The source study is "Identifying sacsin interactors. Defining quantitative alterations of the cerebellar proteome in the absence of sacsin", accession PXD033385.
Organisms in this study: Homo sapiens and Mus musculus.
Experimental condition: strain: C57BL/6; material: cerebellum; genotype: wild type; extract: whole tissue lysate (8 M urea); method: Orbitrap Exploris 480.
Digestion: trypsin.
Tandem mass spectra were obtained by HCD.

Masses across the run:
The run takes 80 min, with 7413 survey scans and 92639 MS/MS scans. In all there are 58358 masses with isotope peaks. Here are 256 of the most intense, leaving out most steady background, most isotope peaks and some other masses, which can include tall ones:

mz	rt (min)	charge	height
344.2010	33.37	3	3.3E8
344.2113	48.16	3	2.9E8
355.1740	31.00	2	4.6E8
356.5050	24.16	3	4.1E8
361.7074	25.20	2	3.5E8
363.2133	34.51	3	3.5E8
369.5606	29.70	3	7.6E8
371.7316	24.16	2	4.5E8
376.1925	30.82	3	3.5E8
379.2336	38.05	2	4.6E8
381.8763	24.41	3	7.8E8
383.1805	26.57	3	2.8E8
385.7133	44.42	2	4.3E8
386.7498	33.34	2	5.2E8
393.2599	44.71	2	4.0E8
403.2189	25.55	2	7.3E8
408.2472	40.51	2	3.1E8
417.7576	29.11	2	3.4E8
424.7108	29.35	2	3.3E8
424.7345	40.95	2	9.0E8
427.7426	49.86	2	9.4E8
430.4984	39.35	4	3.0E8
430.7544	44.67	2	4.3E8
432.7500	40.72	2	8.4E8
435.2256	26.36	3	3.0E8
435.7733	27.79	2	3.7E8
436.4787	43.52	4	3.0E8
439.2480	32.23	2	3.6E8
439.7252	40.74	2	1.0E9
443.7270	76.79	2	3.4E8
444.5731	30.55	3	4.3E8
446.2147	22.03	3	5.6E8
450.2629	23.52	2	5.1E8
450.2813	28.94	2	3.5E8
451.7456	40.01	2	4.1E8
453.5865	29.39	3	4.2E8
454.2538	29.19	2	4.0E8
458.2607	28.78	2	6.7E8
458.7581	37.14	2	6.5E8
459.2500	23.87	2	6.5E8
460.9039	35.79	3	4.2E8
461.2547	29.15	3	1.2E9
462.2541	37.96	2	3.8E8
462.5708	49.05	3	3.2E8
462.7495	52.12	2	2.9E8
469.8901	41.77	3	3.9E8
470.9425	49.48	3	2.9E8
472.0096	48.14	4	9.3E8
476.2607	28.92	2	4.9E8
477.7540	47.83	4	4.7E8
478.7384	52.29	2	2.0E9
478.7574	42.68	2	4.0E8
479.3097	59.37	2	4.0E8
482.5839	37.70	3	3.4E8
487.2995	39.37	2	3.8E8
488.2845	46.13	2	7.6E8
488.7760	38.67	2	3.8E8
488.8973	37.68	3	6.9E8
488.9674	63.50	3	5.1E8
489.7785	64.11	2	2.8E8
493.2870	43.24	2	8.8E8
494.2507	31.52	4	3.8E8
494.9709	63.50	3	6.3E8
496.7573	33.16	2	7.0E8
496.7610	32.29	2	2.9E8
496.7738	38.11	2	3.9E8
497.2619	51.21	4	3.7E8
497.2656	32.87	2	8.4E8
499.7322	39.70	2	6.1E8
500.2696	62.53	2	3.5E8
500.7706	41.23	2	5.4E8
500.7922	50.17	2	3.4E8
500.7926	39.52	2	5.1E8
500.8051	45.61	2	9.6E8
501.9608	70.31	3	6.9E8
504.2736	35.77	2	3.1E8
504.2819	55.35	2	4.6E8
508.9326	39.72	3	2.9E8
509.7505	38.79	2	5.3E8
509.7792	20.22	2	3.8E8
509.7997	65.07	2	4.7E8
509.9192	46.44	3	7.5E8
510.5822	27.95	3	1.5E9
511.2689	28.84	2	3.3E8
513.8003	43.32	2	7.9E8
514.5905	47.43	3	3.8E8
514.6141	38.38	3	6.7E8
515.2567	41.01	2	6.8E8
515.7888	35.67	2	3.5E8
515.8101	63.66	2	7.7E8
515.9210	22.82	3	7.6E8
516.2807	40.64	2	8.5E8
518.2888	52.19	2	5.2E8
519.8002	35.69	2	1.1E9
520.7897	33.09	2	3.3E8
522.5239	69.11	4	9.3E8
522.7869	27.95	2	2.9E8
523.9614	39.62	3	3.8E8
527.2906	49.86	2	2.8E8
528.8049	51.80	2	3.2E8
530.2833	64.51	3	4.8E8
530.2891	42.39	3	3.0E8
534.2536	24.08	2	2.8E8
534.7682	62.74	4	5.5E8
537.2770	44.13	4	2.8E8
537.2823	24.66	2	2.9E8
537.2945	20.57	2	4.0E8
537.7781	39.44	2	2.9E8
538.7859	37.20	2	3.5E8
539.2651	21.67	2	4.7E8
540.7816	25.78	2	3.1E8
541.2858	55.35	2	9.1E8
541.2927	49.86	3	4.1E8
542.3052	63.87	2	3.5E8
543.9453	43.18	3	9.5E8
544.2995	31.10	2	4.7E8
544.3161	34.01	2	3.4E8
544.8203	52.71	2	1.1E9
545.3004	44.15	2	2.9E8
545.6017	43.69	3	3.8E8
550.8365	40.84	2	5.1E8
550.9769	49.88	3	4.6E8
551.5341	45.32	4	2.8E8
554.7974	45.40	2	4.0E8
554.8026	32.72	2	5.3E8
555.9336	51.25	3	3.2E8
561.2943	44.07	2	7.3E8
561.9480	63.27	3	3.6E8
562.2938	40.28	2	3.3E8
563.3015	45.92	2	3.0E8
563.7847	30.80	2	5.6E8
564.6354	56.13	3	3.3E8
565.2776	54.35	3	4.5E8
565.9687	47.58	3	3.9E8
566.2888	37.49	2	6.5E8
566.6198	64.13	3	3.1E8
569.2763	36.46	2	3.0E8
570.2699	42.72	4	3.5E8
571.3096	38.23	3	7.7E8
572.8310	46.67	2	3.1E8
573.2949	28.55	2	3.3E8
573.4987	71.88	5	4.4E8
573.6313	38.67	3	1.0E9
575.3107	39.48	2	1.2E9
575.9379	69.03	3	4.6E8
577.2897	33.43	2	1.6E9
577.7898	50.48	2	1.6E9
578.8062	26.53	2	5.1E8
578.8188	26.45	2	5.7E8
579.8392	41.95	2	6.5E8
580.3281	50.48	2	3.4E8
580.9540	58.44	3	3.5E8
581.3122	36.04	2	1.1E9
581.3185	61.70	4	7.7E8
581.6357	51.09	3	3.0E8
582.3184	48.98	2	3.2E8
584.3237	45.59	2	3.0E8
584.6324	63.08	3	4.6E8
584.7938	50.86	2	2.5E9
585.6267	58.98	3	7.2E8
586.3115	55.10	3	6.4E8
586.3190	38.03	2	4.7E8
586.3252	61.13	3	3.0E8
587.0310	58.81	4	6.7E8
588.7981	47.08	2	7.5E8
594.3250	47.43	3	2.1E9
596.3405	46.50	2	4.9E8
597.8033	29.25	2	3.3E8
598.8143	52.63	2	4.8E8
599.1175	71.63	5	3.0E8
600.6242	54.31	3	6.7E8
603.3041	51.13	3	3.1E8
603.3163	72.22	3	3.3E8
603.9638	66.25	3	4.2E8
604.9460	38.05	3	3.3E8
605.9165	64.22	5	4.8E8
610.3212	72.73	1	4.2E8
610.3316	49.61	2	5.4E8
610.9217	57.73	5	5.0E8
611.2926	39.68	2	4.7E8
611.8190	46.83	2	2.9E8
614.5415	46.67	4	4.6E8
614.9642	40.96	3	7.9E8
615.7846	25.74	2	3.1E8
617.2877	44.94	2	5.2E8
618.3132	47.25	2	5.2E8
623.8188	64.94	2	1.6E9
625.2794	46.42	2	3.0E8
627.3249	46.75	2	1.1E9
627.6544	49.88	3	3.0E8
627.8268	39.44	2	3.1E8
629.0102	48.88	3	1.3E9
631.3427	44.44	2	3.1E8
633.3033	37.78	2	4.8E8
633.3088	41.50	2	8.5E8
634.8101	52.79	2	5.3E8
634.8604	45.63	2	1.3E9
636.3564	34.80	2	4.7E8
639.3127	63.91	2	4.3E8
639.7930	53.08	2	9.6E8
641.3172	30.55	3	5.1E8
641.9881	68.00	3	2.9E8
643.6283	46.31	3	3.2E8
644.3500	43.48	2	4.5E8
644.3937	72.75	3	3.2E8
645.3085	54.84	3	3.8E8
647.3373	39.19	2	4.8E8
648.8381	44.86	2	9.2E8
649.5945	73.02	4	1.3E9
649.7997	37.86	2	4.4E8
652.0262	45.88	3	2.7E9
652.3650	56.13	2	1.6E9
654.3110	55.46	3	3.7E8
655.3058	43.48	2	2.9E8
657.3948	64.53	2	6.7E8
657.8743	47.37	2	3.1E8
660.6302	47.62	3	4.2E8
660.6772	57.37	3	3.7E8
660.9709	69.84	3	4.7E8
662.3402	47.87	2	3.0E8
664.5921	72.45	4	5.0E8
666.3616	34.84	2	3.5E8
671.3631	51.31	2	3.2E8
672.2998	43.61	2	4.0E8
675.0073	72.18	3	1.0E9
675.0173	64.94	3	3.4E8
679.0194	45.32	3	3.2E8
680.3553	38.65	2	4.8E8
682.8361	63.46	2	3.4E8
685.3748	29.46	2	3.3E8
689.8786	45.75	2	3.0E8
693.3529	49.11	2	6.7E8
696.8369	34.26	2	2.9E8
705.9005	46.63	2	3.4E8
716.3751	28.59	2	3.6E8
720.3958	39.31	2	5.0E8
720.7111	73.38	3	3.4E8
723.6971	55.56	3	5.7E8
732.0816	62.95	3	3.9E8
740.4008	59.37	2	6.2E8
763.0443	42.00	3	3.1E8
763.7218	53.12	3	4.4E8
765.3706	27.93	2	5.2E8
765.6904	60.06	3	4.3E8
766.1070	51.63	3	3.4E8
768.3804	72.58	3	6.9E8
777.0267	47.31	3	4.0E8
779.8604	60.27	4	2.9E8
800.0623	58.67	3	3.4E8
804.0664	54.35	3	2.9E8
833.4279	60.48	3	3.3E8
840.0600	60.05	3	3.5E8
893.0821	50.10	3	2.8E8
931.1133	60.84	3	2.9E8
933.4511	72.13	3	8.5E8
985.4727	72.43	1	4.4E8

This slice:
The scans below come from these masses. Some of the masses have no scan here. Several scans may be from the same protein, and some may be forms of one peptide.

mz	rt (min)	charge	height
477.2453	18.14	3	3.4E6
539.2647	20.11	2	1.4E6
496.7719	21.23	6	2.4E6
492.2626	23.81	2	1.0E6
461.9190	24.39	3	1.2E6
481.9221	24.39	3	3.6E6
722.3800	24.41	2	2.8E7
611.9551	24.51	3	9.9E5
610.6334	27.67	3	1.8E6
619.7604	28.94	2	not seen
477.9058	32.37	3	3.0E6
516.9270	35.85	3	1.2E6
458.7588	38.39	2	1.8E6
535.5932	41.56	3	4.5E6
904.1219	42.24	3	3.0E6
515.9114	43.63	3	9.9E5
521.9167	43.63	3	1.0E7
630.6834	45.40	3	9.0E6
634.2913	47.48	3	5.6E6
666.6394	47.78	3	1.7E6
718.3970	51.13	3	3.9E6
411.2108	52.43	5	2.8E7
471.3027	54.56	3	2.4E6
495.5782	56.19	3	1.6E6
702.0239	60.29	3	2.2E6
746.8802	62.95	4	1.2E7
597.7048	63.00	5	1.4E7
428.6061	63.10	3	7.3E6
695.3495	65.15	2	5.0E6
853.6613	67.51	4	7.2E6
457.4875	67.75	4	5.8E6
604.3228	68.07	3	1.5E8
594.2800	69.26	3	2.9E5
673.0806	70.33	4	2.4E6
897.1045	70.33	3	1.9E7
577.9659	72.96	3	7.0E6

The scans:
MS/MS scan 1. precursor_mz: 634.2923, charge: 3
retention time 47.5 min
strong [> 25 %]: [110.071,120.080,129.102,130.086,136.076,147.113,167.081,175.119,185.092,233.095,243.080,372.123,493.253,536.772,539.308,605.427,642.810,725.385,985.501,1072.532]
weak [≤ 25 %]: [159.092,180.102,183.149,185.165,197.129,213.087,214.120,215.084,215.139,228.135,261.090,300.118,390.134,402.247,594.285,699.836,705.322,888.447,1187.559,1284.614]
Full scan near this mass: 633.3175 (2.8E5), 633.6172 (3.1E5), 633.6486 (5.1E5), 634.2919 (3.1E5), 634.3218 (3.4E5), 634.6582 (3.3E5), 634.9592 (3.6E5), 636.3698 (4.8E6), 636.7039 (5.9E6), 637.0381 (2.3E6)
Suggested sequence: EMELNPDSPYWHQVR
Match confidence: 99%
From: Putative phospholipase B-like 2 (Plbd2, Q3TCN2)
Labelled peaks:
| m/z | ion |
|---|---|
| 642.810 | y10^2 |
| 985.501 | y7 |
| 536.772 | y8^2 |
| 233.095 | a2 |
| 1072.532 | y8 |
| 493.253 | y7^2 |
| 167.081 | SP-18 internal |
| 539.308 | y4 |
| 110.071 | immonium H |
| 185.092 | SP internal |
| 372.123 | b3-18 |
| 175.119 | y1 |
| 725.385 | y5 |
| 136.076 | immonium Y |
| 243.080 | b2-18 |
| 1284.614 | y10 |
| 213.087 | PD internal |
| 888.447 | y6 |
| 1187.559 | y9 |
| 699.836 | y11^2 |
| 300.118 | PDS internal |
| 261.090 | b2 |
| 159.092 | immonium W |
| 228.135 | LN internal |
| 402.247 | y3 |
| 390.134 | b3 |
| 594.285 | y9^2 |

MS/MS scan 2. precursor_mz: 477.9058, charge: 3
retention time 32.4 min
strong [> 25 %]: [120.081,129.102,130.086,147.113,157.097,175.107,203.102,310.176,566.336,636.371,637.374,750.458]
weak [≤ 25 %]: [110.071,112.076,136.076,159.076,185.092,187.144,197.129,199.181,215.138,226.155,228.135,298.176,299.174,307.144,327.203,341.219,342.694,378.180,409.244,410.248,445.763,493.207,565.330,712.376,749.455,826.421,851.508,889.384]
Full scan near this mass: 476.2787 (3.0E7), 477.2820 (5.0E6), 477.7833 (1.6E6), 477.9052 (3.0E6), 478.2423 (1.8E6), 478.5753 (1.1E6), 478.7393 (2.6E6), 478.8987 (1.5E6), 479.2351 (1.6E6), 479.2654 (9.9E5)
Suggested sequence: IIHSGGFNLDAC(+57.02)K
Match confidence: 99%
From: Guanine nucleotide-binding protein G(z) subunit alpha (Gnaz, O70443)
Labelled peaks:
| m/z | ion |
|---|---|
| 130.086 | y1-17 |
| 129.102 | y1-18 |
| 120.081 | immonium F |
| 147.113 | y1 |
| 493.207 | y4 |
| 378.180 | y3 |
| 110.071 | immonium H |
| 307.144 | y2 |
| 826.421 | b8 |
| 712.376 | b7 |
| 199.181 | a2 |

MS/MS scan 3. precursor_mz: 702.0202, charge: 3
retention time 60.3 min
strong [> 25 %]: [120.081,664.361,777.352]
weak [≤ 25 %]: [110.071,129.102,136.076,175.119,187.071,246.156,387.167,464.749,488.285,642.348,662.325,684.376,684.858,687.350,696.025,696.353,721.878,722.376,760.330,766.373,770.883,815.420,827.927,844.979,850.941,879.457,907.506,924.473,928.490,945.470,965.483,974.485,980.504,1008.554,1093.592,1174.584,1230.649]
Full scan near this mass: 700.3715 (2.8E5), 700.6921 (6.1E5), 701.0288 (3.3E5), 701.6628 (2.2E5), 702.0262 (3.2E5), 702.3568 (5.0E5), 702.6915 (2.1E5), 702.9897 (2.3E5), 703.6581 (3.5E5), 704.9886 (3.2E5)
Suggested sequence: RYNLDDYRTPVFIFER
Match confidence: 90%
From: E3 ubiquitin-protein ligase UBR4 (Ubr4, A2AN08)
Labelled peaks:
| m/z | ion |
|---|---|
| 664.361 | y10^2 |
| 777.352 | b6 |
| 120.081 | immonium F |
| 175.119 | y1 |
| 696.353 | p-17^3 |
| 136.076 | immonium Y |
| 907.506 | y7 |
| 662.325 | b5 |
| 722.376 | y11^2+i |
| 721.878 | y11^2 |
| 760.330 | b6-17 |
| 965.483 | b15^2 |
| 1008.554 | y8 |
| 974.485 | y15^2 |
| 696.025 | p-18^3 |
| 770.883 | b12^2 |

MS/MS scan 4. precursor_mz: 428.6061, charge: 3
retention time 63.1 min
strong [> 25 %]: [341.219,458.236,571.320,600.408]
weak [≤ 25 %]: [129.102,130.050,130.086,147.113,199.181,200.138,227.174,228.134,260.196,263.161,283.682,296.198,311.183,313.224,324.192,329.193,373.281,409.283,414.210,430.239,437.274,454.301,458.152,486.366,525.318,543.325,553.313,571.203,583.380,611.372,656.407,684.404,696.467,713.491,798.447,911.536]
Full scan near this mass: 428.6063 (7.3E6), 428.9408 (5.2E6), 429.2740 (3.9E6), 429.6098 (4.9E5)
Suggested sequence: RATEILNLLLK
Match confidence: 99%
From: Kinesin heavy chain isoform 5C (Kif5c, P28738)
Labelled peaks:
| m/z | ion |
|---|---|
| 458.236 | b4 |
| 571.320 | b5 |
| 600.408 | y5 |
| 341.219 | ILN internal |
| 713.491 | y6 |
| 228.134 | LN internal |
| 260.196 | y2 |
| 147.113 | y1 |
| 543.325 | a5 |
| 430.239 | a4 |
| 373.281 | y3 |
| 329.193 | b3 |
| 798.447 | b7 |
| 200.138 | LN-28 internal |
| 486.366 | y4 |
| 129.102 | y1-18 |
| 684.404 | b6 |
| 583.380 | y5-17 |
| 454.301 | ILNL internal |
| 199.181 | IL-28 internal |
| 130.086 | y1-17 |
| 227.174 | IL internal |
| 696.467 | y6-17 |
| 311.183 | b3-18 |
| 553.313 | b5-18 |
| 656.407 | a6 |
| 911.536 | b8 |

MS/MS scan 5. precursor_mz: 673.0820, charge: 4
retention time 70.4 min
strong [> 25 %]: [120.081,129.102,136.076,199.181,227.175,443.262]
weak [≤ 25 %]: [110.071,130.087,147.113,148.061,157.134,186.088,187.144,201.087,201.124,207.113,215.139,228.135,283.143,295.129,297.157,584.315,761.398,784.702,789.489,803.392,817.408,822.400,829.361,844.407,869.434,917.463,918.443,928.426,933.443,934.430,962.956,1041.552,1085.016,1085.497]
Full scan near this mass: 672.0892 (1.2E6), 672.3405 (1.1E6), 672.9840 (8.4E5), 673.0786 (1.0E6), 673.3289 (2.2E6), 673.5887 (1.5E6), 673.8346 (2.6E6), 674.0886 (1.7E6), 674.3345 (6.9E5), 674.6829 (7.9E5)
Suggested sequence: RAAGEVMEPANLLAEEKDEDLLFE
Match confidence: 90%
From: V-type proton ATPase subunit D (Atp6v1d, P57746)
Labelled peaks:
| m/z | ion |
|---|---|
| 120.081 | immonium F |
| 584.315 | b6 |
| 295.129 | y2 |
| 148.061 | y1 |
| 844.407 | b8 |
| 1085.016 | b20^2 |
| 283.143 | PAN internal |

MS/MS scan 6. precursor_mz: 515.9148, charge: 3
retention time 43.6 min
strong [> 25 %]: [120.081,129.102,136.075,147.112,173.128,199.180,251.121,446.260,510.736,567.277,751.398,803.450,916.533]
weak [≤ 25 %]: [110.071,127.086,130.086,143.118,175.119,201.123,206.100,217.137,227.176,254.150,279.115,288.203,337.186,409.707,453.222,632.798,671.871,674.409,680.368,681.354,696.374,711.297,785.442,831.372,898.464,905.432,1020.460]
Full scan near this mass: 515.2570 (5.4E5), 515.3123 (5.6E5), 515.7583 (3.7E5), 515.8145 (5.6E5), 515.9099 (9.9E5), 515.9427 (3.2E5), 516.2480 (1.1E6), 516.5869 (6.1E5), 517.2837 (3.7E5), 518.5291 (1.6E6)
Suggested sequence: (-18.01)-EGLMLDSHEELYK
Match confidence: 70%
Could also be: none of these 30%
From: Cytoplasmic dynein 1 heavy chain 1 (Dync1h1, Q9JHU4), if the peptide is right
Labelled peaks:
| m/z | ion |
|---|---|
| 147.112 | y1 |
| 129.102 | y1-18 |
| 567.277 | y9^2 |
| 510.736 | y8^2 |
| 136.075 | immonium Y |
| 110.071 | immonium H |
| 453.222 | y7^2 |
| 130.086 | y1-17 |
| 681.354 | y5 |
| 632.798 | y10^2 |
| 409.707 | y6^2 |
| 1020.460 | y8 |
| 254.150 | a3 |
| 905.432 | y7 |

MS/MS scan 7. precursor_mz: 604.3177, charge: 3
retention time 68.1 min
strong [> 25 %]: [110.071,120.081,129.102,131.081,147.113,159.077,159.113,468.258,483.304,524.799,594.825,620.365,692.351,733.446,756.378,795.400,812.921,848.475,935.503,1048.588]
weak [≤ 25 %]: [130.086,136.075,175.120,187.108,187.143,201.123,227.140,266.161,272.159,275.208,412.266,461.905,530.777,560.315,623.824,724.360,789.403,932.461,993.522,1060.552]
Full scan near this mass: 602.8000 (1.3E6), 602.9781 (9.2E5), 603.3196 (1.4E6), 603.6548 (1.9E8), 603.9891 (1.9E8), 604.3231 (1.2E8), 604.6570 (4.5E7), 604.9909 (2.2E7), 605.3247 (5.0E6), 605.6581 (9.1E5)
Suggested sequence: SVLQHLEMELNRWR
Match confidence: 90%
From: Kinesin heavy chain isoform 5C (Kif5c, P28738)
Labelled peaks:
| m/z | ion |
|---|---|
| 812.921 | y12^2 |
| 692.351 | y10^2 |
| 159.113 | a2 |
| 756.378 | y11^2 |
| 110.071 | immonium H |
| 623.824 | y9^2 |
| 187.108 | b2 |
| 175.120 | y1 |

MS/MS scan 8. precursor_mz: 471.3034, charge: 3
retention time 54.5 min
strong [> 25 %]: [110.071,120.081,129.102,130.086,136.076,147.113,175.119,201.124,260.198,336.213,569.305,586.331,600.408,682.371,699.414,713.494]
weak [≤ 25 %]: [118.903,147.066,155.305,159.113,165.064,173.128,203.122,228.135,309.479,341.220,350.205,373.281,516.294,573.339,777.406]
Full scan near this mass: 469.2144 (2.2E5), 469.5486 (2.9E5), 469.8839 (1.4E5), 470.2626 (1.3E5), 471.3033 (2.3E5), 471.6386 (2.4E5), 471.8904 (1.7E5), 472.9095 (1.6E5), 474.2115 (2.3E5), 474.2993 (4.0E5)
Against scan 4, this peptide measures about 128.09 Da heavier. The peaks in common include scan 4's y1, y2, y3, y5 and y6. Moved by the same mass: scan 4's b4 to 586.331 (b5 here), b5 to 699.414 (b6 here).
Suggested sequence: KRATEILNLLLK
Match confidence: 99%
From: Kinesin heavy chain isoform 5C (Kif5c, P28738)
Labelled peaks:
| m/z | ion |
|---|---|
| 147.113 | y1 |
| 586.331 | b5 |
| 129.102 | y1-18 |
| 699.414 | b6 |
| 600.408 | y5 |
| 260.198 | y2 |
| 130.086 | y1-17 |
| 713.494 | y6 |
| 569.305 | b5-17 |
| 373.281 | y3 |
| 341.220 | ILN internal |

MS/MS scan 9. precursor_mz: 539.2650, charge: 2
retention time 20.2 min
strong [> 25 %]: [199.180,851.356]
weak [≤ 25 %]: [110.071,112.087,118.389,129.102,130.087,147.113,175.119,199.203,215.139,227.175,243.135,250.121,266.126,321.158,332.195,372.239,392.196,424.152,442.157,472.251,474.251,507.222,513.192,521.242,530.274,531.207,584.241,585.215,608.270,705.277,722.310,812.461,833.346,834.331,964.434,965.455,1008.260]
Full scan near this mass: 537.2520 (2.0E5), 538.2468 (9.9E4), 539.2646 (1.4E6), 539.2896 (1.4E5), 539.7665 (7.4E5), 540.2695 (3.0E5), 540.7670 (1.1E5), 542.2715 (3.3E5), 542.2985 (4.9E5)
Suggested sequence: LIENTDAACK
Match confidence: 99%
From: Glutathione S-transferase kappa 1 (Gstk1, Q9DCM2)
Labelled peaks:
| m/z | ion |
|---|---|
| 199.180 | a2 |
| 851.356 | y8 |
| 722.310 | y7 |
| 227.175 | b2 |
| 833.346 | y8-18 |
| 964.434 | y9 |
| 129.102 | y1-18 |
| 392.196 | y4 |
| 608.270 | y6 |
| 321.158 | y3 |
| 834.331 | y8-17 |
| 250.121 | y2 |
| 507.222 | y5 |
| 147.113 | y1 |
| 243.135 | IE internal |
| 130.087 | y1-17 |
| 215.139 | IE-28 internal |

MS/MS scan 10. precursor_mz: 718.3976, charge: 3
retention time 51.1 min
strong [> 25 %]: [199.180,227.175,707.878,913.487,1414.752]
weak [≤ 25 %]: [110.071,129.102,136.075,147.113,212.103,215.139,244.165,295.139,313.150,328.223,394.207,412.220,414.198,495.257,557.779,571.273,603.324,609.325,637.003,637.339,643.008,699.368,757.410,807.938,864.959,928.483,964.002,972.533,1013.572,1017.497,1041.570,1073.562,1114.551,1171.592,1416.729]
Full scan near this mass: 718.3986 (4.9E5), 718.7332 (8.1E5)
Suggested sequence: IITPNTVPMLTPRPYSQPK
Match confidence: 99%
From: LIM and calponin homology domains-containing protein 1 (Limch1, Q3UH68)
Labelled peaks:
| m/z | ion |
|---|---|
| 707.878 | y12^2 |
| 1414.752 | y12 |
| 199.180 | a2 |
| 227.175 | b2 |
| 913.487 | y16^2 |
| 609.325 | y16^3 |
| 313.150 | TPN internal |
| 244.165 | y2 |
| 864.959 | y15^2 |
| 757.410 | y13^2 |
| 212.103 | PN internal |
| 807.938 | y14^2 |
| 643.008 | y17^3 |
| 295.139 | TPN-18 internal |
| 964.002 | y17^2 |
| 412.220 | PNTV internal |
| 328.223 | b3 |
| 215.139 | IT internal |
| 129.102 | y1-18 |
| 972.533 | y8 |
| 699.368 | y12-17^2 |
| 414.198 | TPNT internal |
| 147.113 | y1 |
| 136.075 | immonium Y |
Probable co-eluting peptide: SENRVVVSGLPPSGSWQDLK, 3+, precursor 719.04. Ions: b9 928.483, y9 1017.497, b10 1041.570, y10 1114.551

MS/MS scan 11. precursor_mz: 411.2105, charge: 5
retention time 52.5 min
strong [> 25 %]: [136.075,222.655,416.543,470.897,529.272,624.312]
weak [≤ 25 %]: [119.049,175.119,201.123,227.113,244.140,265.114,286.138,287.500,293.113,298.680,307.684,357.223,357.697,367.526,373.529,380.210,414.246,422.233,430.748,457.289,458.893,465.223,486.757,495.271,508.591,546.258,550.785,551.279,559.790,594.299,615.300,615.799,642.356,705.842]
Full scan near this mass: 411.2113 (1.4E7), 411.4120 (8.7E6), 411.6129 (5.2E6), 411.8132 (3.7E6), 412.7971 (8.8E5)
Suggested sequence: not identified

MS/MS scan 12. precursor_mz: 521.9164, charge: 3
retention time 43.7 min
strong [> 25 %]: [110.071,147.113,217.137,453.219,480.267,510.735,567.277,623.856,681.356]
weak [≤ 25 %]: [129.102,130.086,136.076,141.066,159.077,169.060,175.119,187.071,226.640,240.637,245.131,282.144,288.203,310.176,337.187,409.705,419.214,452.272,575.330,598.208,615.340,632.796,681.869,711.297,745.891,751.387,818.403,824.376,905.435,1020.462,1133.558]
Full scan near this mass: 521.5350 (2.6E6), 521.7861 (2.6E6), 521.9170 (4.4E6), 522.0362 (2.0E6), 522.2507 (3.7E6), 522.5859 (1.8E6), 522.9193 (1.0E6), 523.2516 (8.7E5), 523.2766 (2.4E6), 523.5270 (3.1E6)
Suggested sequence: EGLMLDSHEELYK
Match confidence: 99%
From: Cytoplasmic dynein 1 heavy chain 1 (Dync1h1, Q9JHU4)
Labelled peaks:
| m/z | ion |
|---|---|
| 567.277 | y9^2 |
| 110.071 | immonium H |
| 510.735 | y8^2 |
| 147.113 | y1 |
| 217.137 | LM-28 internal |
| 453.219 | y7^2 |
| 1020.462 | y8 |
| 632.796 | y10^2 |
| 136.076 | immonium Y |
| 129.102 | y1-18 |
| 130.086 | y1-17 |
| 905.435 | y7 |
| 187.071 | b2 |
| 409.705 | y6^2 |
| 310.176 | y2 |
| 169.060 | b2-18 |
| 818.403 | y6 |
| 282.144 | b3-18 |
| 159.077 | a2 |
| 245.131 | LM internal |

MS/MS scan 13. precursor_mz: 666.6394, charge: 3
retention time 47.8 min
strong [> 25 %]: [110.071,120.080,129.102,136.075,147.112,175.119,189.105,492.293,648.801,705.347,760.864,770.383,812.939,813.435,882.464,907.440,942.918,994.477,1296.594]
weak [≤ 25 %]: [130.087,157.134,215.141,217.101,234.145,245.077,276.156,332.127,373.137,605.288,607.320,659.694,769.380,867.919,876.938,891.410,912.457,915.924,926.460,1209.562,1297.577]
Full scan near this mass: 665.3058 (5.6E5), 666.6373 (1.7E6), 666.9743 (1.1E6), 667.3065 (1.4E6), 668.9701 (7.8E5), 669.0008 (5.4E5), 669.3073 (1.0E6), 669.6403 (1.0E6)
Suggested sequence: LCDEQLSSQSHYDFGLR
Match confidence: 99%
From: Cytoplasmic dynein 1 heavy chain 1 (Dync1h1, Q9JHU4)
Labelled peaks:
| m/z | ion |
|---|---|
| 136.075 | immonium Y |
| 648.801 | y11^2 |
| 705.347 | y12^2 |
| 492.293 | y4 |
| 907.440 | y7 |
| 120.080 | immonium F |
| 1296.594 | y11 |
| 994.477 | y8 |
| 175.119 | y1 |
| 770.383 | y6 |
| 760.864 | y13-17^2 |
| 189.105 | a2 |
| 942.918 | y16^2 |
| 110.071 | immonium H |
| 891.410 | y15^2 |
| 607.320 | y5 |
| 332.127 | b3 |
| 217.101 | b2 |
| 1209.562 | y10 |
| 245.077 | DE internal |
| 769.380 | y13^2 |
| 605.288 | y10^2 |
| 373.137 | DEQ internal |

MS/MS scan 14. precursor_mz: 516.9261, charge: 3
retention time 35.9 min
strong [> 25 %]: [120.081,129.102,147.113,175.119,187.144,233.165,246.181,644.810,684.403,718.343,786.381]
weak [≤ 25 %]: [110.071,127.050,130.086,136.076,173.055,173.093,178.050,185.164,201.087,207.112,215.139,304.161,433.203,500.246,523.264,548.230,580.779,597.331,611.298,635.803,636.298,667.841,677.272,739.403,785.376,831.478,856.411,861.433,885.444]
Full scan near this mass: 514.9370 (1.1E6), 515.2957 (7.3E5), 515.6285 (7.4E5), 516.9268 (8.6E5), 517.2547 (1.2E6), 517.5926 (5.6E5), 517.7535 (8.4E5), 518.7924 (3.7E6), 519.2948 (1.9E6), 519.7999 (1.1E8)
Suggested sequence: LFQDRLVEDEER
Match confidence: 99%
From: Cytoplasmic dynein 1 heavy chain 1 (Dync1h1, Q9JHU4)
Labelled peaks:
| m/z | ion |
|---|---|
| 718.343 | y11^2 |
| 644.810 | y10^2 |
| 120.081 | immonium F |
| 175.119 | y1 |
| 233.165 | a2 |
| 636.298 | y10-17^2 |
| 580.779 | y9^2 |
| 304.161 | y2 |
| 677.272 | y5 |
| 433.203 | y3 |
| 635.803 | y10-18^2 |
| 548.230 | y4 |
| 523.264 | y8^2 |

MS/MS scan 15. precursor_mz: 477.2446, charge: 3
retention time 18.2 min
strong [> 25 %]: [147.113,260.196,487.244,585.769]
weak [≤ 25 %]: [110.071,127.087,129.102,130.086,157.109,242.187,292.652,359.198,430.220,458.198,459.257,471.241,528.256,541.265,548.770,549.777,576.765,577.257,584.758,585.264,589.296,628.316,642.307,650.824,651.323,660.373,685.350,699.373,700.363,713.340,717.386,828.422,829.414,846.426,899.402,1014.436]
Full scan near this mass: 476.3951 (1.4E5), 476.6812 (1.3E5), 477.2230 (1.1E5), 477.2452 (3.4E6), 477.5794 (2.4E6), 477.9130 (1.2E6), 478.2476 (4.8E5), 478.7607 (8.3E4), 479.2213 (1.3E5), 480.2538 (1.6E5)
Suggested sequence: RLGCGPEGERDIK
Match confidence: 99%
From: Protein kinase C beta type (Prkcb, P68404)
Labelled peaks:
| m/z | ion |
|---|---|
| 585.769 | b11^2 |
| 260.196 | y2 |
| 487.244 | b5 |
| 147.113 | y1 |
| 129.102 | y1-18 |
| 130.086 | y1-17 |
| 717.386 | y6 |
| 577.257 | b11-17^2 |
| 642.307 | b12^2 |
| 576.765 | b11-18^2 |
| 713.340 | b7 |
| 846.426 | y7 |
| 828.422 | y7-18 |
| 458.198 | GERD internal |
| 528.256 | b10^2 |
| 430.220 | b4 |
| 471.241 | p-18^3 |
| 242.187 | y2-18 |
| 899.402 | b9 |
| 359.198 | y6^2 |
| 700.363 | y6-17 |
| 699.373 | y6-18 |
| 660.373 | y5 |
| 292.652 | b6^2 |
| 127.087 | b2-17^2 |

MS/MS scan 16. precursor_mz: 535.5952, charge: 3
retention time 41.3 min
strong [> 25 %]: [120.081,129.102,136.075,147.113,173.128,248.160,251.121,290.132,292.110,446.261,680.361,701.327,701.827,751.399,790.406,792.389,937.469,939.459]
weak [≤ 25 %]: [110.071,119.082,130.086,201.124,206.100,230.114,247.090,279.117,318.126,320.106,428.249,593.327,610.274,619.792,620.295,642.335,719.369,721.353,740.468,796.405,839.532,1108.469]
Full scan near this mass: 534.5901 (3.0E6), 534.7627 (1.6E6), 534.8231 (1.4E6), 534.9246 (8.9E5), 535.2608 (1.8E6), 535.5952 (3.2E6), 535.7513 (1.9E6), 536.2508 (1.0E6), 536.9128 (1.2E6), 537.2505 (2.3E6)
Suggested sequence: RLWADPGAQAC(+57.02)FGR
Match confidence: 60%
Could also be: none of these 40%
From: Guanine nucleotide-binding protein G(z) subunit alpha (Gnaz, O70443), if the peptide is right
Labelled peaks:
| m/z | ion |
|---|---|
| 120.081 | immonium F |
| 642.335 | b5 |
| 610.274 | y5 |
| 796.405 | b7 |

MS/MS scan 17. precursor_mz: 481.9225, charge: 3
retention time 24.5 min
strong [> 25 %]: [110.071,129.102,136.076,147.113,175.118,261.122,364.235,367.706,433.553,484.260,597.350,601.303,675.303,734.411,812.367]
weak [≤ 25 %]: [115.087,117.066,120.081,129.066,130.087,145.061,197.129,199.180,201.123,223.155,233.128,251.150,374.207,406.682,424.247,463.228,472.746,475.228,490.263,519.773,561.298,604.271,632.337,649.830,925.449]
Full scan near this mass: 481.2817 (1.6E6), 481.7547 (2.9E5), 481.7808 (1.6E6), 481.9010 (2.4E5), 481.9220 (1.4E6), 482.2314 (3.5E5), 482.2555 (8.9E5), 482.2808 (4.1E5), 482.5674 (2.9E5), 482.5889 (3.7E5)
Suggested sequence: QLQNISQAAASGGAK
Match confidence: 90%
From: Cytoplasmic dynein 1 heavy chain 1 (Dync1h1, Q9JHU4)
Labelled peaks:
| m/z | ion |
|---|---|
| 484.260 | b4 |
| 129.102 | y1-18 |
| 147.113 | y1 |
| 561.298 | y7 |
| 490.263 | y6 |
| 632.337 | y8 |
| 130.087 | y1-17 |
| 201.123 | y2-17 |
| 649.830 | y14-17^2 |

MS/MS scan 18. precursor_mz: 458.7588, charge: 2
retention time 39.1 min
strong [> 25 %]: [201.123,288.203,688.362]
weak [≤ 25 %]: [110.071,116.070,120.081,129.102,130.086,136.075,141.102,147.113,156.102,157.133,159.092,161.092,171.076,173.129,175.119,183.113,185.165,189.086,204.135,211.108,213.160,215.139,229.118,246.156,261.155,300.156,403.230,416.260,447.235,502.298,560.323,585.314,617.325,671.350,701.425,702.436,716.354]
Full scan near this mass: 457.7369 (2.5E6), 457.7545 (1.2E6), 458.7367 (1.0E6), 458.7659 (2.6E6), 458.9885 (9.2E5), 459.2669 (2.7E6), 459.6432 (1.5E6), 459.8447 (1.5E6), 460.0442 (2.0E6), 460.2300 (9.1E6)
Suggested sequence: none found

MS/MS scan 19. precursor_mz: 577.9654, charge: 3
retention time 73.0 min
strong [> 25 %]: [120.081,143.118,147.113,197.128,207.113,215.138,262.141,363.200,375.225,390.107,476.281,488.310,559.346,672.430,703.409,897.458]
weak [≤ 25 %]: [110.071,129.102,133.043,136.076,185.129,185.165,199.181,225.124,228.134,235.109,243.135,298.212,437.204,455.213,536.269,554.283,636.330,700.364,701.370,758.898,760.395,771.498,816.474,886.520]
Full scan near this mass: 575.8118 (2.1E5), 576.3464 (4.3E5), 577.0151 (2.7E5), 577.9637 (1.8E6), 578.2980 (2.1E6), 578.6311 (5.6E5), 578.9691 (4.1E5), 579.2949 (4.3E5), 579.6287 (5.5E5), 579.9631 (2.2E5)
Suggested sequence: ELETVC(+57.02)NDVLALLDK
Match confidence: 99%
From: 14-3-3 protein eta (Ywhah, P68510)
Labelled peaks:
| m/z | ion |
|---|---|
| 672.430 | y6 |
| 559.346 | y5 |
| 262.141 | y2 |
| 390.107 | C(+57.02)ND internal |
| 375.225 | y3 |
| 488.310 | y4 |
| 147.113 | y1 |
| 215.138 | a2 |
| 129.102 | y1-18 |
| 554.283 | b5-18 |
| 133.043 | immonium C(cam) |
| 455.213 | b4-18 |
| 298.212 | LAL internal |
| 225.124 | b2-18 |
| 771.498 | y7 |
| 243.135 | b2 |
| 886.520 | y8 |

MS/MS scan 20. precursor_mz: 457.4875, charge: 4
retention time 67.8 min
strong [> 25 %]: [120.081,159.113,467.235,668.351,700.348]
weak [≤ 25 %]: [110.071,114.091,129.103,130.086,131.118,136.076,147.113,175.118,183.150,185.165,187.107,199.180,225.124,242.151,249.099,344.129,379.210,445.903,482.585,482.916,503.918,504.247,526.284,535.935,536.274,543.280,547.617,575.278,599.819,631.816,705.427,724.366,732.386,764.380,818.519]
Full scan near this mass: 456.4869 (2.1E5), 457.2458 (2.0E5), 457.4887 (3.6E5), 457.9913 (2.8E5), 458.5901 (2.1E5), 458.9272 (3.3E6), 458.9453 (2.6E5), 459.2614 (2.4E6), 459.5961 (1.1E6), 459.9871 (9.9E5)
Against scan 7, the neutral mass is about 15.99 Da heavier. Recurring here: scan 7's b2 and y1. Shifted by that mass, divided by the ion's charge: scan 7's y9^2 to 631.816, y10^2 to 700.348, y11^2 to 764.380.
Suggested sequence: SVLQHLEM(+15.99)ELNRWR
Match confidence: 90%
From: Kinesin heavy chain isoform 5C (Kif5c, P28738)
Labelled peaks:
| m/z | ion |
|---|---|
| 159.113 | a2 |
| 668.351 | y10-64^2 |
| 700.348 | y10^2 |
| 467.235 | y10^3 |
| 599.819 | y9-64^2 |
| 631.816 | y9^2 |
| 175.118 | y1 |
| 110.071 | immonium H |
| 187.107 | b2 |
| 547.617 | y12^3 |
| 575.278 | y8^2 |
| 543.280 | y8-64^2 |
| 242.151 | LQ internal |
| 379.210 | LQH internal |
| 764.380 | y11^2 |

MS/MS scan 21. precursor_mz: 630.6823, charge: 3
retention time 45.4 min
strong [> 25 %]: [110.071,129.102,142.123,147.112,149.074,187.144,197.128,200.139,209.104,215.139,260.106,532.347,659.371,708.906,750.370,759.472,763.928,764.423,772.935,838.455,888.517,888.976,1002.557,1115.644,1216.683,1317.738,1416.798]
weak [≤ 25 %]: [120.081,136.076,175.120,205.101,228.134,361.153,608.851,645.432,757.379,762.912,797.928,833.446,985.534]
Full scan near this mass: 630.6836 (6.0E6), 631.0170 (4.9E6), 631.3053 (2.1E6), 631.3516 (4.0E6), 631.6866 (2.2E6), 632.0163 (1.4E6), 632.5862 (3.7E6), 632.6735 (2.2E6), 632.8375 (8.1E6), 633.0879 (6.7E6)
Suggested sequence: LTMQVTTLNENLGTVKK
Match confidence: 99%
From: Early endosome antigen 1 (Eea1, Q8BL66)
Labelled peaks:
| m/z | ion |
|---|---|
| 1002.557 | y9 |
| 187.144 | a2 |
| 215.139 | b2 |
| 260.106 | MQ internal |
| 1317.738 | y12 |
| 838.455 | y15^2 |
| 708.906 | y13^2 |
| 764.423 | y14-17^2 |
| 659.371 | y12^2 |
| 129.102 | y1-18 |
| 1216.683 | y11 |
| 1115.644 | y10 |
| 759.472 | y7 |
| 532.347 | y5 |
| 888.517 | y8 |
| 772.935 | y14^2 |
| 763.928 | y14-18^2 |
| 888.976 | y16^2 |
| 1416.798 | y13 |
| 147.112 | y1 |
| 197.128 | b2-18 |
| 200.139 | QV-28 internal |
| 361.153 | TMQ internal |
| 985.534 | y9-17 |
| 645.432 | y6 |
| 608.851 | y11^2 |
| 228.134 | QV internal |

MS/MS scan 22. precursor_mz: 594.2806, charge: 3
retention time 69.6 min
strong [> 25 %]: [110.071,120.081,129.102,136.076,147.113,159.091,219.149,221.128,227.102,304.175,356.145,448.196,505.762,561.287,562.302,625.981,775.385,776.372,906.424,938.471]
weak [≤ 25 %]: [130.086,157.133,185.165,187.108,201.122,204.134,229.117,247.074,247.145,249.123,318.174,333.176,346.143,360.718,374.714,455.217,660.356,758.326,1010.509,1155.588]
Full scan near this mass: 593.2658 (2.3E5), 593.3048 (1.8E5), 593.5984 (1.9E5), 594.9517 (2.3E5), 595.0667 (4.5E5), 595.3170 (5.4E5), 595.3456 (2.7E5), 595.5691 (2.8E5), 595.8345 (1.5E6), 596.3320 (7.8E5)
Suggested sequence: FVSSPEEVMDVIDEGK
Match confidence: 99%
From: Kinesin heavy chain isoform 5C (Kif5c, P28738)
Labelled peaks:
| m/z | ion |
|---|---|
| 120.081 | immonium F |
| 775.385 | y7 |
| 906.424 | y8 |
| 129.102 | y1-18 |
| 561.287 | y5 |
| 147.113 | y1 |
| 219.149 | a2 |
| 227.102 | PE internal |
| 356.145 | PEE internal |
| 130.086 | y1-17 |
| 660.356 | y6 |
| 204.134 | y2 |
| 333.176 | y3 |
| 201.122 | EV-28 internal |
| 247.145 | b2 |
| 247.074 | MD internal |
| 229.117 | EV internal |
| 455.217 | PEEV internal |
| 346.143 | VMD internal |
| 187.108 | y2-17 |

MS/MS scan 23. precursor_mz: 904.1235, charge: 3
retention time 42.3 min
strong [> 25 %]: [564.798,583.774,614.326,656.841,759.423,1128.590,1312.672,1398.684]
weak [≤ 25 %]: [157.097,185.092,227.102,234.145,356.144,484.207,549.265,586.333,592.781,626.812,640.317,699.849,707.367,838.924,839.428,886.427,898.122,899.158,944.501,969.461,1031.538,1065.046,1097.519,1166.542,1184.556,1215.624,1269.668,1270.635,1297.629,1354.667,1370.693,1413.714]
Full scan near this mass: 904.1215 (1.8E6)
Suggested sequence: TREGGLPEEQSLTPSPSANPEISVSK
Match confidence: 90%
From: LIM and calponin homology domains-containing protein 1 (Limch1, Q3UH68)
Labelled peaks:
| m/z | ion |
|---|---|
| 1312.672 | y13 |
| 614.326 | b6 |
| 564.798 | y11^2 |
| 1128.590 | y11 |
| 1398.684 | b13 |
| 656.841 | y13^2 |
| 759.423 | y7 |
| 583.774 | b11-18^2 |
| 592.781 | b11^2 |
| 1184.556 | b11 |
| 1413.714 | y14 |
| 969.461 | b9 |
| 185.092 | PS internal |
| 707.367 | y14^2 |
| 1097.519 | b10 |
| 699.849 | b13^2 |
| 1297.629 | b12 |
| 1215.624 | y12 |
| 1166.542 | b11-18 |
| 1370.693 | a13 |
| 898.122 | p-18^3 |
| 549.265 | b10^2 |
| 157.097 | PS-28 internal |
| 944.501 | y9 |
| 234.145 | y2 |
| 1031.538 | y10 |
| 227.102 | PE internal |
| 484.207 | PEEQ internal |
| 640.317 | b12-18^2 |
| 356.144 | PEE internal |
| 586.333 | a6 |

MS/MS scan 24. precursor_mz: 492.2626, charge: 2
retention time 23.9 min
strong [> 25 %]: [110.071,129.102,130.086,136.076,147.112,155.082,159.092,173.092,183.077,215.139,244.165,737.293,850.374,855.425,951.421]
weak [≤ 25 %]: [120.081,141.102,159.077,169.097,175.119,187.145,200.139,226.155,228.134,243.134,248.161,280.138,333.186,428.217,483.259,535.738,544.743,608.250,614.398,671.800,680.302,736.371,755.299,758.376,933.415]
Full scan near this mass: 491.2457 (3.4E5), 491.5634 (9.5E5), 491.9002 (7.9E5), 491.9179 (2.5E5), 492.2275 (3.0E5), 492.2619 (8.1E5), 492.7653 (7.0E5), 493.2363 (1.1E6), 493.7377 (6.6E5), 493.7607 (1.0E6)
Suggested sequence: KPESFFTK
Match confidence: 98%
From: SUMO-activating enzyme subunit 1 (Sae1, Q9R1T2)
Labelled peaks:
| m/z | ion |
|---|---|
| 129.102 | y1-18 |
| 855.425 | y7 |
| 147.112 | y1 |
| 130.086 | y1-17 |
| 120.081 | immonium F |
| 428.217 | y7^2 |
| 226.155 | b2 |
| 758.376 | y6 |
| 248.161 | y2 |
| 736.371 | b6 |
| 483.259 | p-18^2 |
Probable co-eluting peptide: LEAAHTLEDC(+57.02)ASR, 3+, precursor 491.56. Ions: y1 175.119, b2 243.134, y3 333.186, y5 608.250, y6 737.293, y7 850.374, y8 951.421

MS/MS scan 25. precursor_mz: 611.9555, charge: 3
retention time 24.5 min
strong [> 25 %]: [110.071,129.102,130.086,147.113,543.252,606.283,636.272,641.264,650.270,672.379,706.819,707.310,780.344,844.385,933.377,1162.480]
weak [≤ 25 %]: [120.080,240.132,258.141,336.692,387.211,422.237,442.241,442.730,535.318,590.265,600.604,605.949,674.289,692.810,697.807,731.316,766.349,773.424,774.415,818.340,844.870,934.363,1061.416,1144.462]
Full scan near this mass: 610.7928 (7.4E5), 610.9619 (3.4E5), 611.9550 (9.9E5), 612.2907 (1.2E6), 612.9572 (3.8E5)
Suggested sequence: EREQMGSDQTHLFQK
Match confidence: 99%
From: Late secretory pathway protein AVL9 homolog (Avl9, Q80U56)
Labelled peaks:
| m/z | ion |
|---|---|
| 129.102 | y1-18 |
| 110.071 | immonium H |
| 147.113 | y1 |
| 650.270 | b11^2 |
| 933.377 | b8 |
| 543.252 | b4 |
| 130.086 | y1-17 |
| 706.819 | b12^2 |
| 606.283 | p-17^3 |
| 780.344 | b13^2 |
| 641.264 | b11-18^2 |
| 672.379 | y5 |
| 1162.480 | b10 |
| 844.385 | b14^2 |
| 731.316 | b6 |
| 535.318 | y4 |
| 818.340 | b7 |
| 605.949 | p-18^3 |
| 336.692 | y5^2 |
| 422.237 | y3 |
| 674.289 | b5 |
| 773.424 | y6 |
| 1061.416 | b9 |
| 258.141 | y2-17 |
| 442.730 | y7-17^2 |
| 697.807 | b12-18^2 |
| 1144.462 | b10-18 |
| 442.241 | y7-18^2 |
| 387.211 | y6^2 |
| 120.080 | immonium F |
| 766.349 | y13-17^2 |

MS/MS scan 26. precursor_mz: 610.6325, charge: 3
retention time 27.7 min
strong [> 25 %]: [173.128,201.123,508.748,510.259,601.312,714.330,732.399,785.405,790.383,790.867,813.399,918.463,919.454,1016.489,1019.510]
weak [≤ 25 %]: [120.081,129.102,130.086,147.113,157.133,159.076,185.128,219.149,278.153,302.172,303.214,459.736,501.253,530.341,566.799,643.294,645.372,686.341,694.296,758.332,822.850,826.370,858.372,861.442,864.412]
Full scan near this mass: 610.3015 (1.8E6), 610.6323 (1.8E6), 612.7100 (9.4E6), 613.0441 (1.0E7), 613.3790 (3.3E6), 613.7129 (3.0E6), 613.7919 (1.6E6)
Suggested sequence: WRNGEAVPEDEQISAK selected as M+1
Match confidence: 90%
From: Kinesin heavy chain isoform 5C (Kif5c, P28738)
Labelled peaks:
| m/z | ion |
|---|---|
| 201.123 | y2-17 |
| 714.330 | b6 |
| 1016.489 | y9 |
| 508.748 | y9^2 |
| 813.399 | b7 |
| 785.405 | a7 |
| 147.113 | y1 |
| 129.102 | y1-18 |
| 130.086 | y1-17 |
| 643.294 | b5 |
| 686.341 | a6 |

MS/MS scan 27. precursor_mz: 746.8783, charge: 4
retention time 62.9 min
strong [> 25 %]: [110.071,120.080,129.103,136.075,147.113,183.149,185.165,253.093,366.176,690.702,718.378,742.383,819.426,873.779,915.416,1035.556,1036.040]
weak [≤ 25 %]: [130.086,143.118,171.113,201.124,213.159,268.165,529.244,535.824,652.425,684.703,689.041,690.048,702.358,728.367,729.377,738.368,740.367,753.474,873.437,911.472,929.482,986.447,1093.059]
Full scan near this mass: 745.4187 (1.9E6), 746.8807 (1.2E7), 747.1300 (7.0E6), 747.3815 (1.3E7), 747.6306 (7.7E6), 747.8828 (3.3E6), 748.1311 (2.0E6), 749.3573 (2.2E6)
Suggested sequence: DHLYGTLDPNTREWTDGLFTHVLRK
Match confidence: 90%
From: Cytoplasmic dynein 1 heavy chain 1 (Dync1h1, Q9JHU4)
Labelled peaks:
| m/z | ion |
|---|---|
| 253.093 | b2 |
| 690.702 | y17^3 |
| 366.176 | b3 |
| 129.103 | y1-18 |
| 120.080 | immonium F |
| 110.071 | immonium H |
| 873.779 | y22^3 |
| 1035.556 | y17^2 |
| 136.075 | immonium Y |
| 147.113 | y1 |
| 819.426 | y21^3 |
| 742.383 | p-18^4 |
| 915.416 | b8 |
| 185.165 | VL-28 internal |
| 130.086 | y1-17 |
| 753.474 | y6 |
| 911.472 | y23^3 |
| 213.159 | VL internal |
| 986.447 | b17^2 |
| 143.118 | GL-28 internal |
| 171.113 | GL internal |
| 652.425 | y5 |
| 535.824 | y9^2 |
| 529.244 | b4 |
| 1093.059 | y18^2 |

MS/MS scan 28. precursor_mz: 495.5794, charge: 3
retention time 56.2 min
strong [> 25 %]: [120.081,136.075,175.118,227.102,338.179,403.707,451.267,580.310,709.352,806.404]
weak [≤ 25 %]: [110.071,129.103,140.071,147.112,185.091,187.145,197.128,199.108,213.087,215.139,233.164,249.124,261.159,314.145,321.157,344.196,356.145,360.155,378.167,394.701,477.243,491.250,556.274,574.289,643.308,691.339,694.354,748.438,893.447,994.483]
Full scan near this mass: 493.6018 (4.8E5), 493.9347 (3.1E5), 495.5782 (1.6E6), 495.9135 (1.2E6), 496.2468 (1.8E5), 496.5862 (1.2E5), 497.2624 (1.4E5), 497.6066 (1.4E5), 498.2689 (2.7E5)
Suggested sequence: ETFLTSPEELYR
Match confidence: 99%
From: Activator of 90 kDa heat shock protein ATPase homolog 1 (Ahsa1, Q8BK64)
Labelled peaks:
| m/z | ion |
|---|---|
| 120.081 | immonium F |
| 580.310 | y4 |
| 403.707 | y6^2 |
| 709.352 | y5 |
| 806.404 | y6 |
| 175.118 | y1 |
| 451.267 | y3 |
| 227.102 | PE internal |
| 338.179 | y2 |
| 136.075 | immonium Y |
| 213.087 | b2-18 |
| 233.164 | FL-28 internal |
| 360.155 | b3-18 |
| 185.091 | SP internal |
| 199.108 | PE-28 internal |
| 691.339 | y5-18 |
| 394.701 | y6-18^2 |
| 574.289 | b5-18 |
| 994.483 | y8 |
| 893.447 | y7 |
| 321.157 | y2-17 |
| 197.128 | LT-18 internal |
| 215.139 | LT internal |
| 378.167 | b3 |
| 187.145 | LT-28 internal |
| 261.159 | FL internal |
| 356.145 | PEE internal |
| 249.124 | TF internal |
| 491.250 | b4 |

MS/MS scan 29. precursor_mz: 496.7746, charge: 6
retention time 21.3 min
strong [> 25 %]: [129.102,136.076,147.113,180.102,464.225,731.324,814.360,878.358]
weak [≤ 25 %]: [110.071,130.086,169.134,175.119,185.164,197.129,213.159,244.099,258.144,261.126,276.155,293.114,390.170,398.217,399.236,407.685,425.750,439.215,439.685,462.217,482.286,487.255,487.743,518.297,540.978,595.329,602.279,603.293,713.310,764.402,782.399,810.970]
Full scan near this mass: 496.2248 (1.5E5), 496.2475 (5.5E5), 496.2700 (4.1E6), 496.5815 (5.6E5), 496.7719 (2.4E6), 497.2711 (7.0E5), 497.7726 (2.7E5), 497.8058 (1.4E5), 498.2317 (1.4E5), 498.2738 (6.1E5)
Suggested sequence: RAHSAQIAKPIRPGHYPASSPTAVHAVR
Match confidence: 60%
Could also be: none of these 40%
From: Kinesin heavy chain isoform 5C (Kif5c, P28738), if the peptide is right
Labelled peaks:
| m/z | ion |
|---|---|
| 136.076 | immonium Y |
| 540.978 | b15^3 |
| 110.071 | immonium H |
| 175.119 | y1 |
| 482.286 | y4 |
| 425.750 | y8^2 |
| 595.329 | b16^3 |
| 810.970 | b15^2 |
| 398.217 | y12^3 |
| 764.402 | b7 |

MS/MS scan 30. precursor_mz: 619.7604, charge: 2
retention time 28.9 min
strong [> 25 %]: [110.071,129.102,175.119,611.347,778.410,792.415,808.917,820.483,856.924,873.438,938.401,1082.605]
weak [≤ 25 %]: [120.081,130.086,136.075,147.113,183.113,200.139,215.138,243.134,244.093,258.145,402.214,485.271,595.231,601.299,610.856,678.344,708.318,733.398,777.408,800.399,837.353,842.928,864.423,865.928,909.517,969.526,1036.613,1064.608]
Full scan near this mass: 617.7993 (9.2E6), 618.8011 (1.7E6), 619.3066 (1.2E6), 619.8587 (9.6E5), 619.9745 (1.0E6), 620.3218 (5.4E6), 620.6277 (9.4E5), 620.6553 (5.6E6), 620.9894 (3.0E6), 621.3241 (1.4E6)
Suggested sequence: NGETELCMEGR
Match confidence: 90%
From: Activator of 90 kDa heat shock protein ATPase homolog 1 (Ahsa1, Q8BK64)
Labelled peaks:
| m/z | ion |
|---|---|
| 175.119 | y1 |
| 938.401 | y8 |
| 708.318 | y6 |
| 837.353 | y7 |
| 595.231 | y5 |

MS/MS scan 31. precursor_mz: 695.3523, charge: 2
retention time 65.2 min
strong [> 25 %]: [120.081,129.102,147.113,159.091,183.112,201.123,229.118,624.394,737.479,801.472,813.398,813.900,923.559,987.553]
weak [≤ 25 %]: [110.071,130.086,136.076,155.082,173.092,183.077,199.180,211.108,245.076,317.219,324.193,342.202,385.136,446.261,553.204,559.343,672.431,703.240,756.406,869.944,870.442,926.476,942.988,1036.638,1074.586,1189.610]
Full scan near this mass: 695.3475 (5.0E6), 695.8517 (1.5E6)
Suggested sequence: EADSWEIIEGLK
Match confidence: 90%
From: Oxysterol-binding protein-related protein 6 (Osbpl6, Q8BXR9)
Labelled peaks:
| m/z | ion |
|---|---|
| 801.472 | y7 |
| 129.102 | y1-18 |
| 159.091 | immonium W |
| 147.113 | y1 |
| 987.553 | y8 |
| 672.431 | y6 |
| 1189.610 | y10 |
| 173.092 | a2 |
| 559.343 | y5 |
| 1074.586 | y9 |
| 446.261 | y4 |
| 183.077 | b2-18 |
| 317.219 | y3 |
| 130.086 | y1-17 |
| 385.136 | b4-18 |
Probable co-eluting peptide: EVLLDEDDDLWIALRHK, 3+, precursor 694.03. Ions: b2 229.118, b3 342.202, y5 624.394, y6 737.479, y7 923.559, y8 1036.638

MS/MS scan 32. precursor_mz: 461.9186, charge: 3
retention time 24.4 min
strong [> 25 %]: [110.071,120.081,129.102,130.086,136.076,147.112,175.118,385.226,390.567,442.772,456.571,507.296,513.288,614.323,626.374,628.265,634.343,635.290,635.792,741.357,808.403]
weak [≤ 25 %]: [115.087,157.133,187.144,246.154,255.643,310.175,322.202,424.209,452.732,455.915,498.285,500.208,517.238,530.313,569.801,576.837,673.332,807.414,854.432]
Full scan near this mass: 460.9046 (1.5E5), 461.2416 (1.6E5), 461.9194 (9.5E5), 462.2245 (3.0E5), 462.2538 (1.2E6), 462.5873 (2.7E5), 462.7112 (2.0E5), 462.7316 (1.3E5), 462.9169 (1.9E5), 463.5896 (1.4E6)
Suggested sequence: (+42.01)-GDREQLLQRAR
Match confidence: 99%
From: 14-3-3 protein eta (Ywhah, P68510)
Labelled peaks:
| m/z | ion |
|---|---|
| 390.567 | y9^3 |
| 628.265 | b5 |
| 513.288 | y4-17 |
| 175.118 | y1 |
| 507.296 | y8^2 |
| 634.343 | y10-17^2 |
| 442.772 | y7^2 |
| 626.374 | y5-17 |
| 385.226 | y3-17 |
| 246.154 | y2 |
| 498.285 | y8-18^2 |
| 322.202 | y5^2 |
| 569.801 | b9^2 |
| 530.313 | y4 |
| 854.432 | b7 |
| 455.915 | p-18^3 |
| 500.208 | b4 |

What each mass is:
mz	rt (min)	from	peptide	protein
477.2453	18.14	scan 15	RLGCGPEGERDIK	Prkcb
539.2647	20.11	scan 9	LIENTDAACK	Gstk1
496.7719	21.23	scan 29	RAHSAQIAKPIRPGHYPASSPTAVHAVR (uncertain)	Kif5c, if the peptide is right
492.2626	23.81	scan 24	KPESFFTK	Sae1
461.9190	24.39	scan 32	(+42.01)-GDREQLLQRAR	Ywhah
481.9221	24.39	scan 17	QLQNISQAAASGGAK	Dync1h1
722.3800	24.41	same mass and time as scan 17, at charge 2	QLQNISQAAASGGAK	Dync1h1
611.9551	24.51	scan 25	EREQMGSDQTHLFQK	Avl9
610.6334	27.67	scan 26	WRNGEAVPEDEQISAK selected as M+1	Kif5c
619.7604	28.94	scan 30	NGETELCMEGR	Ahsa1
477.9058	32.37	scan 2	IIHSGGFNLDAC(+57.02)K	Gnaz
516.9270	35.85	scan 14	LFQDRLVEDEER	Dync1h1
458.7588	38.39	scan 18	unknown	-
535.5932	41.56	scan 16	RLWADPGAQAC(+57.02)FGR (uncertain)	Gnaz, if the peptide is right
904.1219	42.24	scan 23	TREGGLPEEQSLTPSPSANPEISVSK	Limch1
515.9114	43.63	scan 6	(-18.01)-EGLMLDSHEELYK (uncertain)	Dync1h1, if the peptide is right
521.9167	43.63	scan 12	EGLMLDSHEELYK	Dync1h1
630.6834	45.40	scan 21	LTMQVTTLNENLGTVKK	Eea1
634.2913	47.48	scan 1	EMELNPDSPYWHQVR	Plbd2
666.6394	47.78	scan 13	LCDEQLSSQSHYDFGLR	Dync1h1
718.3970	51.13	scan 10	IITPNTVPMLTPRPYSQPK	Limch1
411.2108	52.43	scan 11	unknown	-
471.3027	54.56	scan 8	KRATEILNLLLK	Kif5c
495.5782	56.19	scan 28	ETFLTSPEELYR	Ahsa1
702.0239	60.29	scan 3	RYNLDDYRTPVFIFER	Ubr4
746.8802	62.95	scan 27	DHLYGTLDPNTREWTDGLFTHVLRK	Dync1h1
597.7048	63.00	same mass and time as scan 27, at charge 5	DHLYGTLDPNTREWTDGLFTHVLRK	Dync1h1
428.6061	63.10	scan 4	RATEILNLLLK	Kif5c
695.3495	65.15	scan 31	EADSWEIIEGLK	Osbpl6
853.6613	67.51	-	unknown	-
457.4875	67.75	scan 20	SVLQHLEM(+15.99)ELNRWR	Kif5c
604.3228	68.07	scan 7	SVLQHLEMELNRWR	Kif5c
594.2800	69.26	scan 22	FVSSPEEVMDVIDEGK	Kif5c
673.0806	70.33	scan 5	RAAGEVMEPANLLAEEKDEDLLFE	Atp6v1d
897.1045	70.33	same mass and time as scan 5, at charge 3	RAAGEVMEPANLLAEEKDEDLLFE	Atp6v1d
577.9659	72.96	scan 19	ELETVC(+57.02)NDVLALLDK	Ywhah

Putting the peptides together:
- Scans 4, 7, 8, 20, 22 and 26: 5 peptides of Kinesin heavy chain isoform 5C (Kif5c, P28738). These scans cover residues 173-188, 358-385 and 544-555 of its 956 residues. Scan 29 may belong here too.
- Scans 10 and 23: 2 peptides of LIM and calponin homology domains-containing protein 1 (Limch1, Q3UH68). These scans cover residues 527-545 and 887-912 of its 1057 residues.
- Scans 12, 13, 14, 17 and 27: 5 peptides of Cytoplasmic dynein 1 heavy chain 1 (Dync1h1, Q9JHU4). These scans cover residues 2073-2089, 2260-2284, 2830-2841, 3038-3050 and 4486-4500 of its 4644 residues. Scan 6 may belong here too.
- Scans 19 and 32: 2 peptides of 14-3-3 protein eta (Ywhah, P68510). These scans cover residues 2-12 and 92-106 of its 246 residues.
- Scans 28 and 30: 2 peptides of Activator of 90 kDa heat shock protein ATPase homolog 1 (Ahsa1, Q8BK64). These scans cover residues 213-224 and 295-305 of its 338 residues.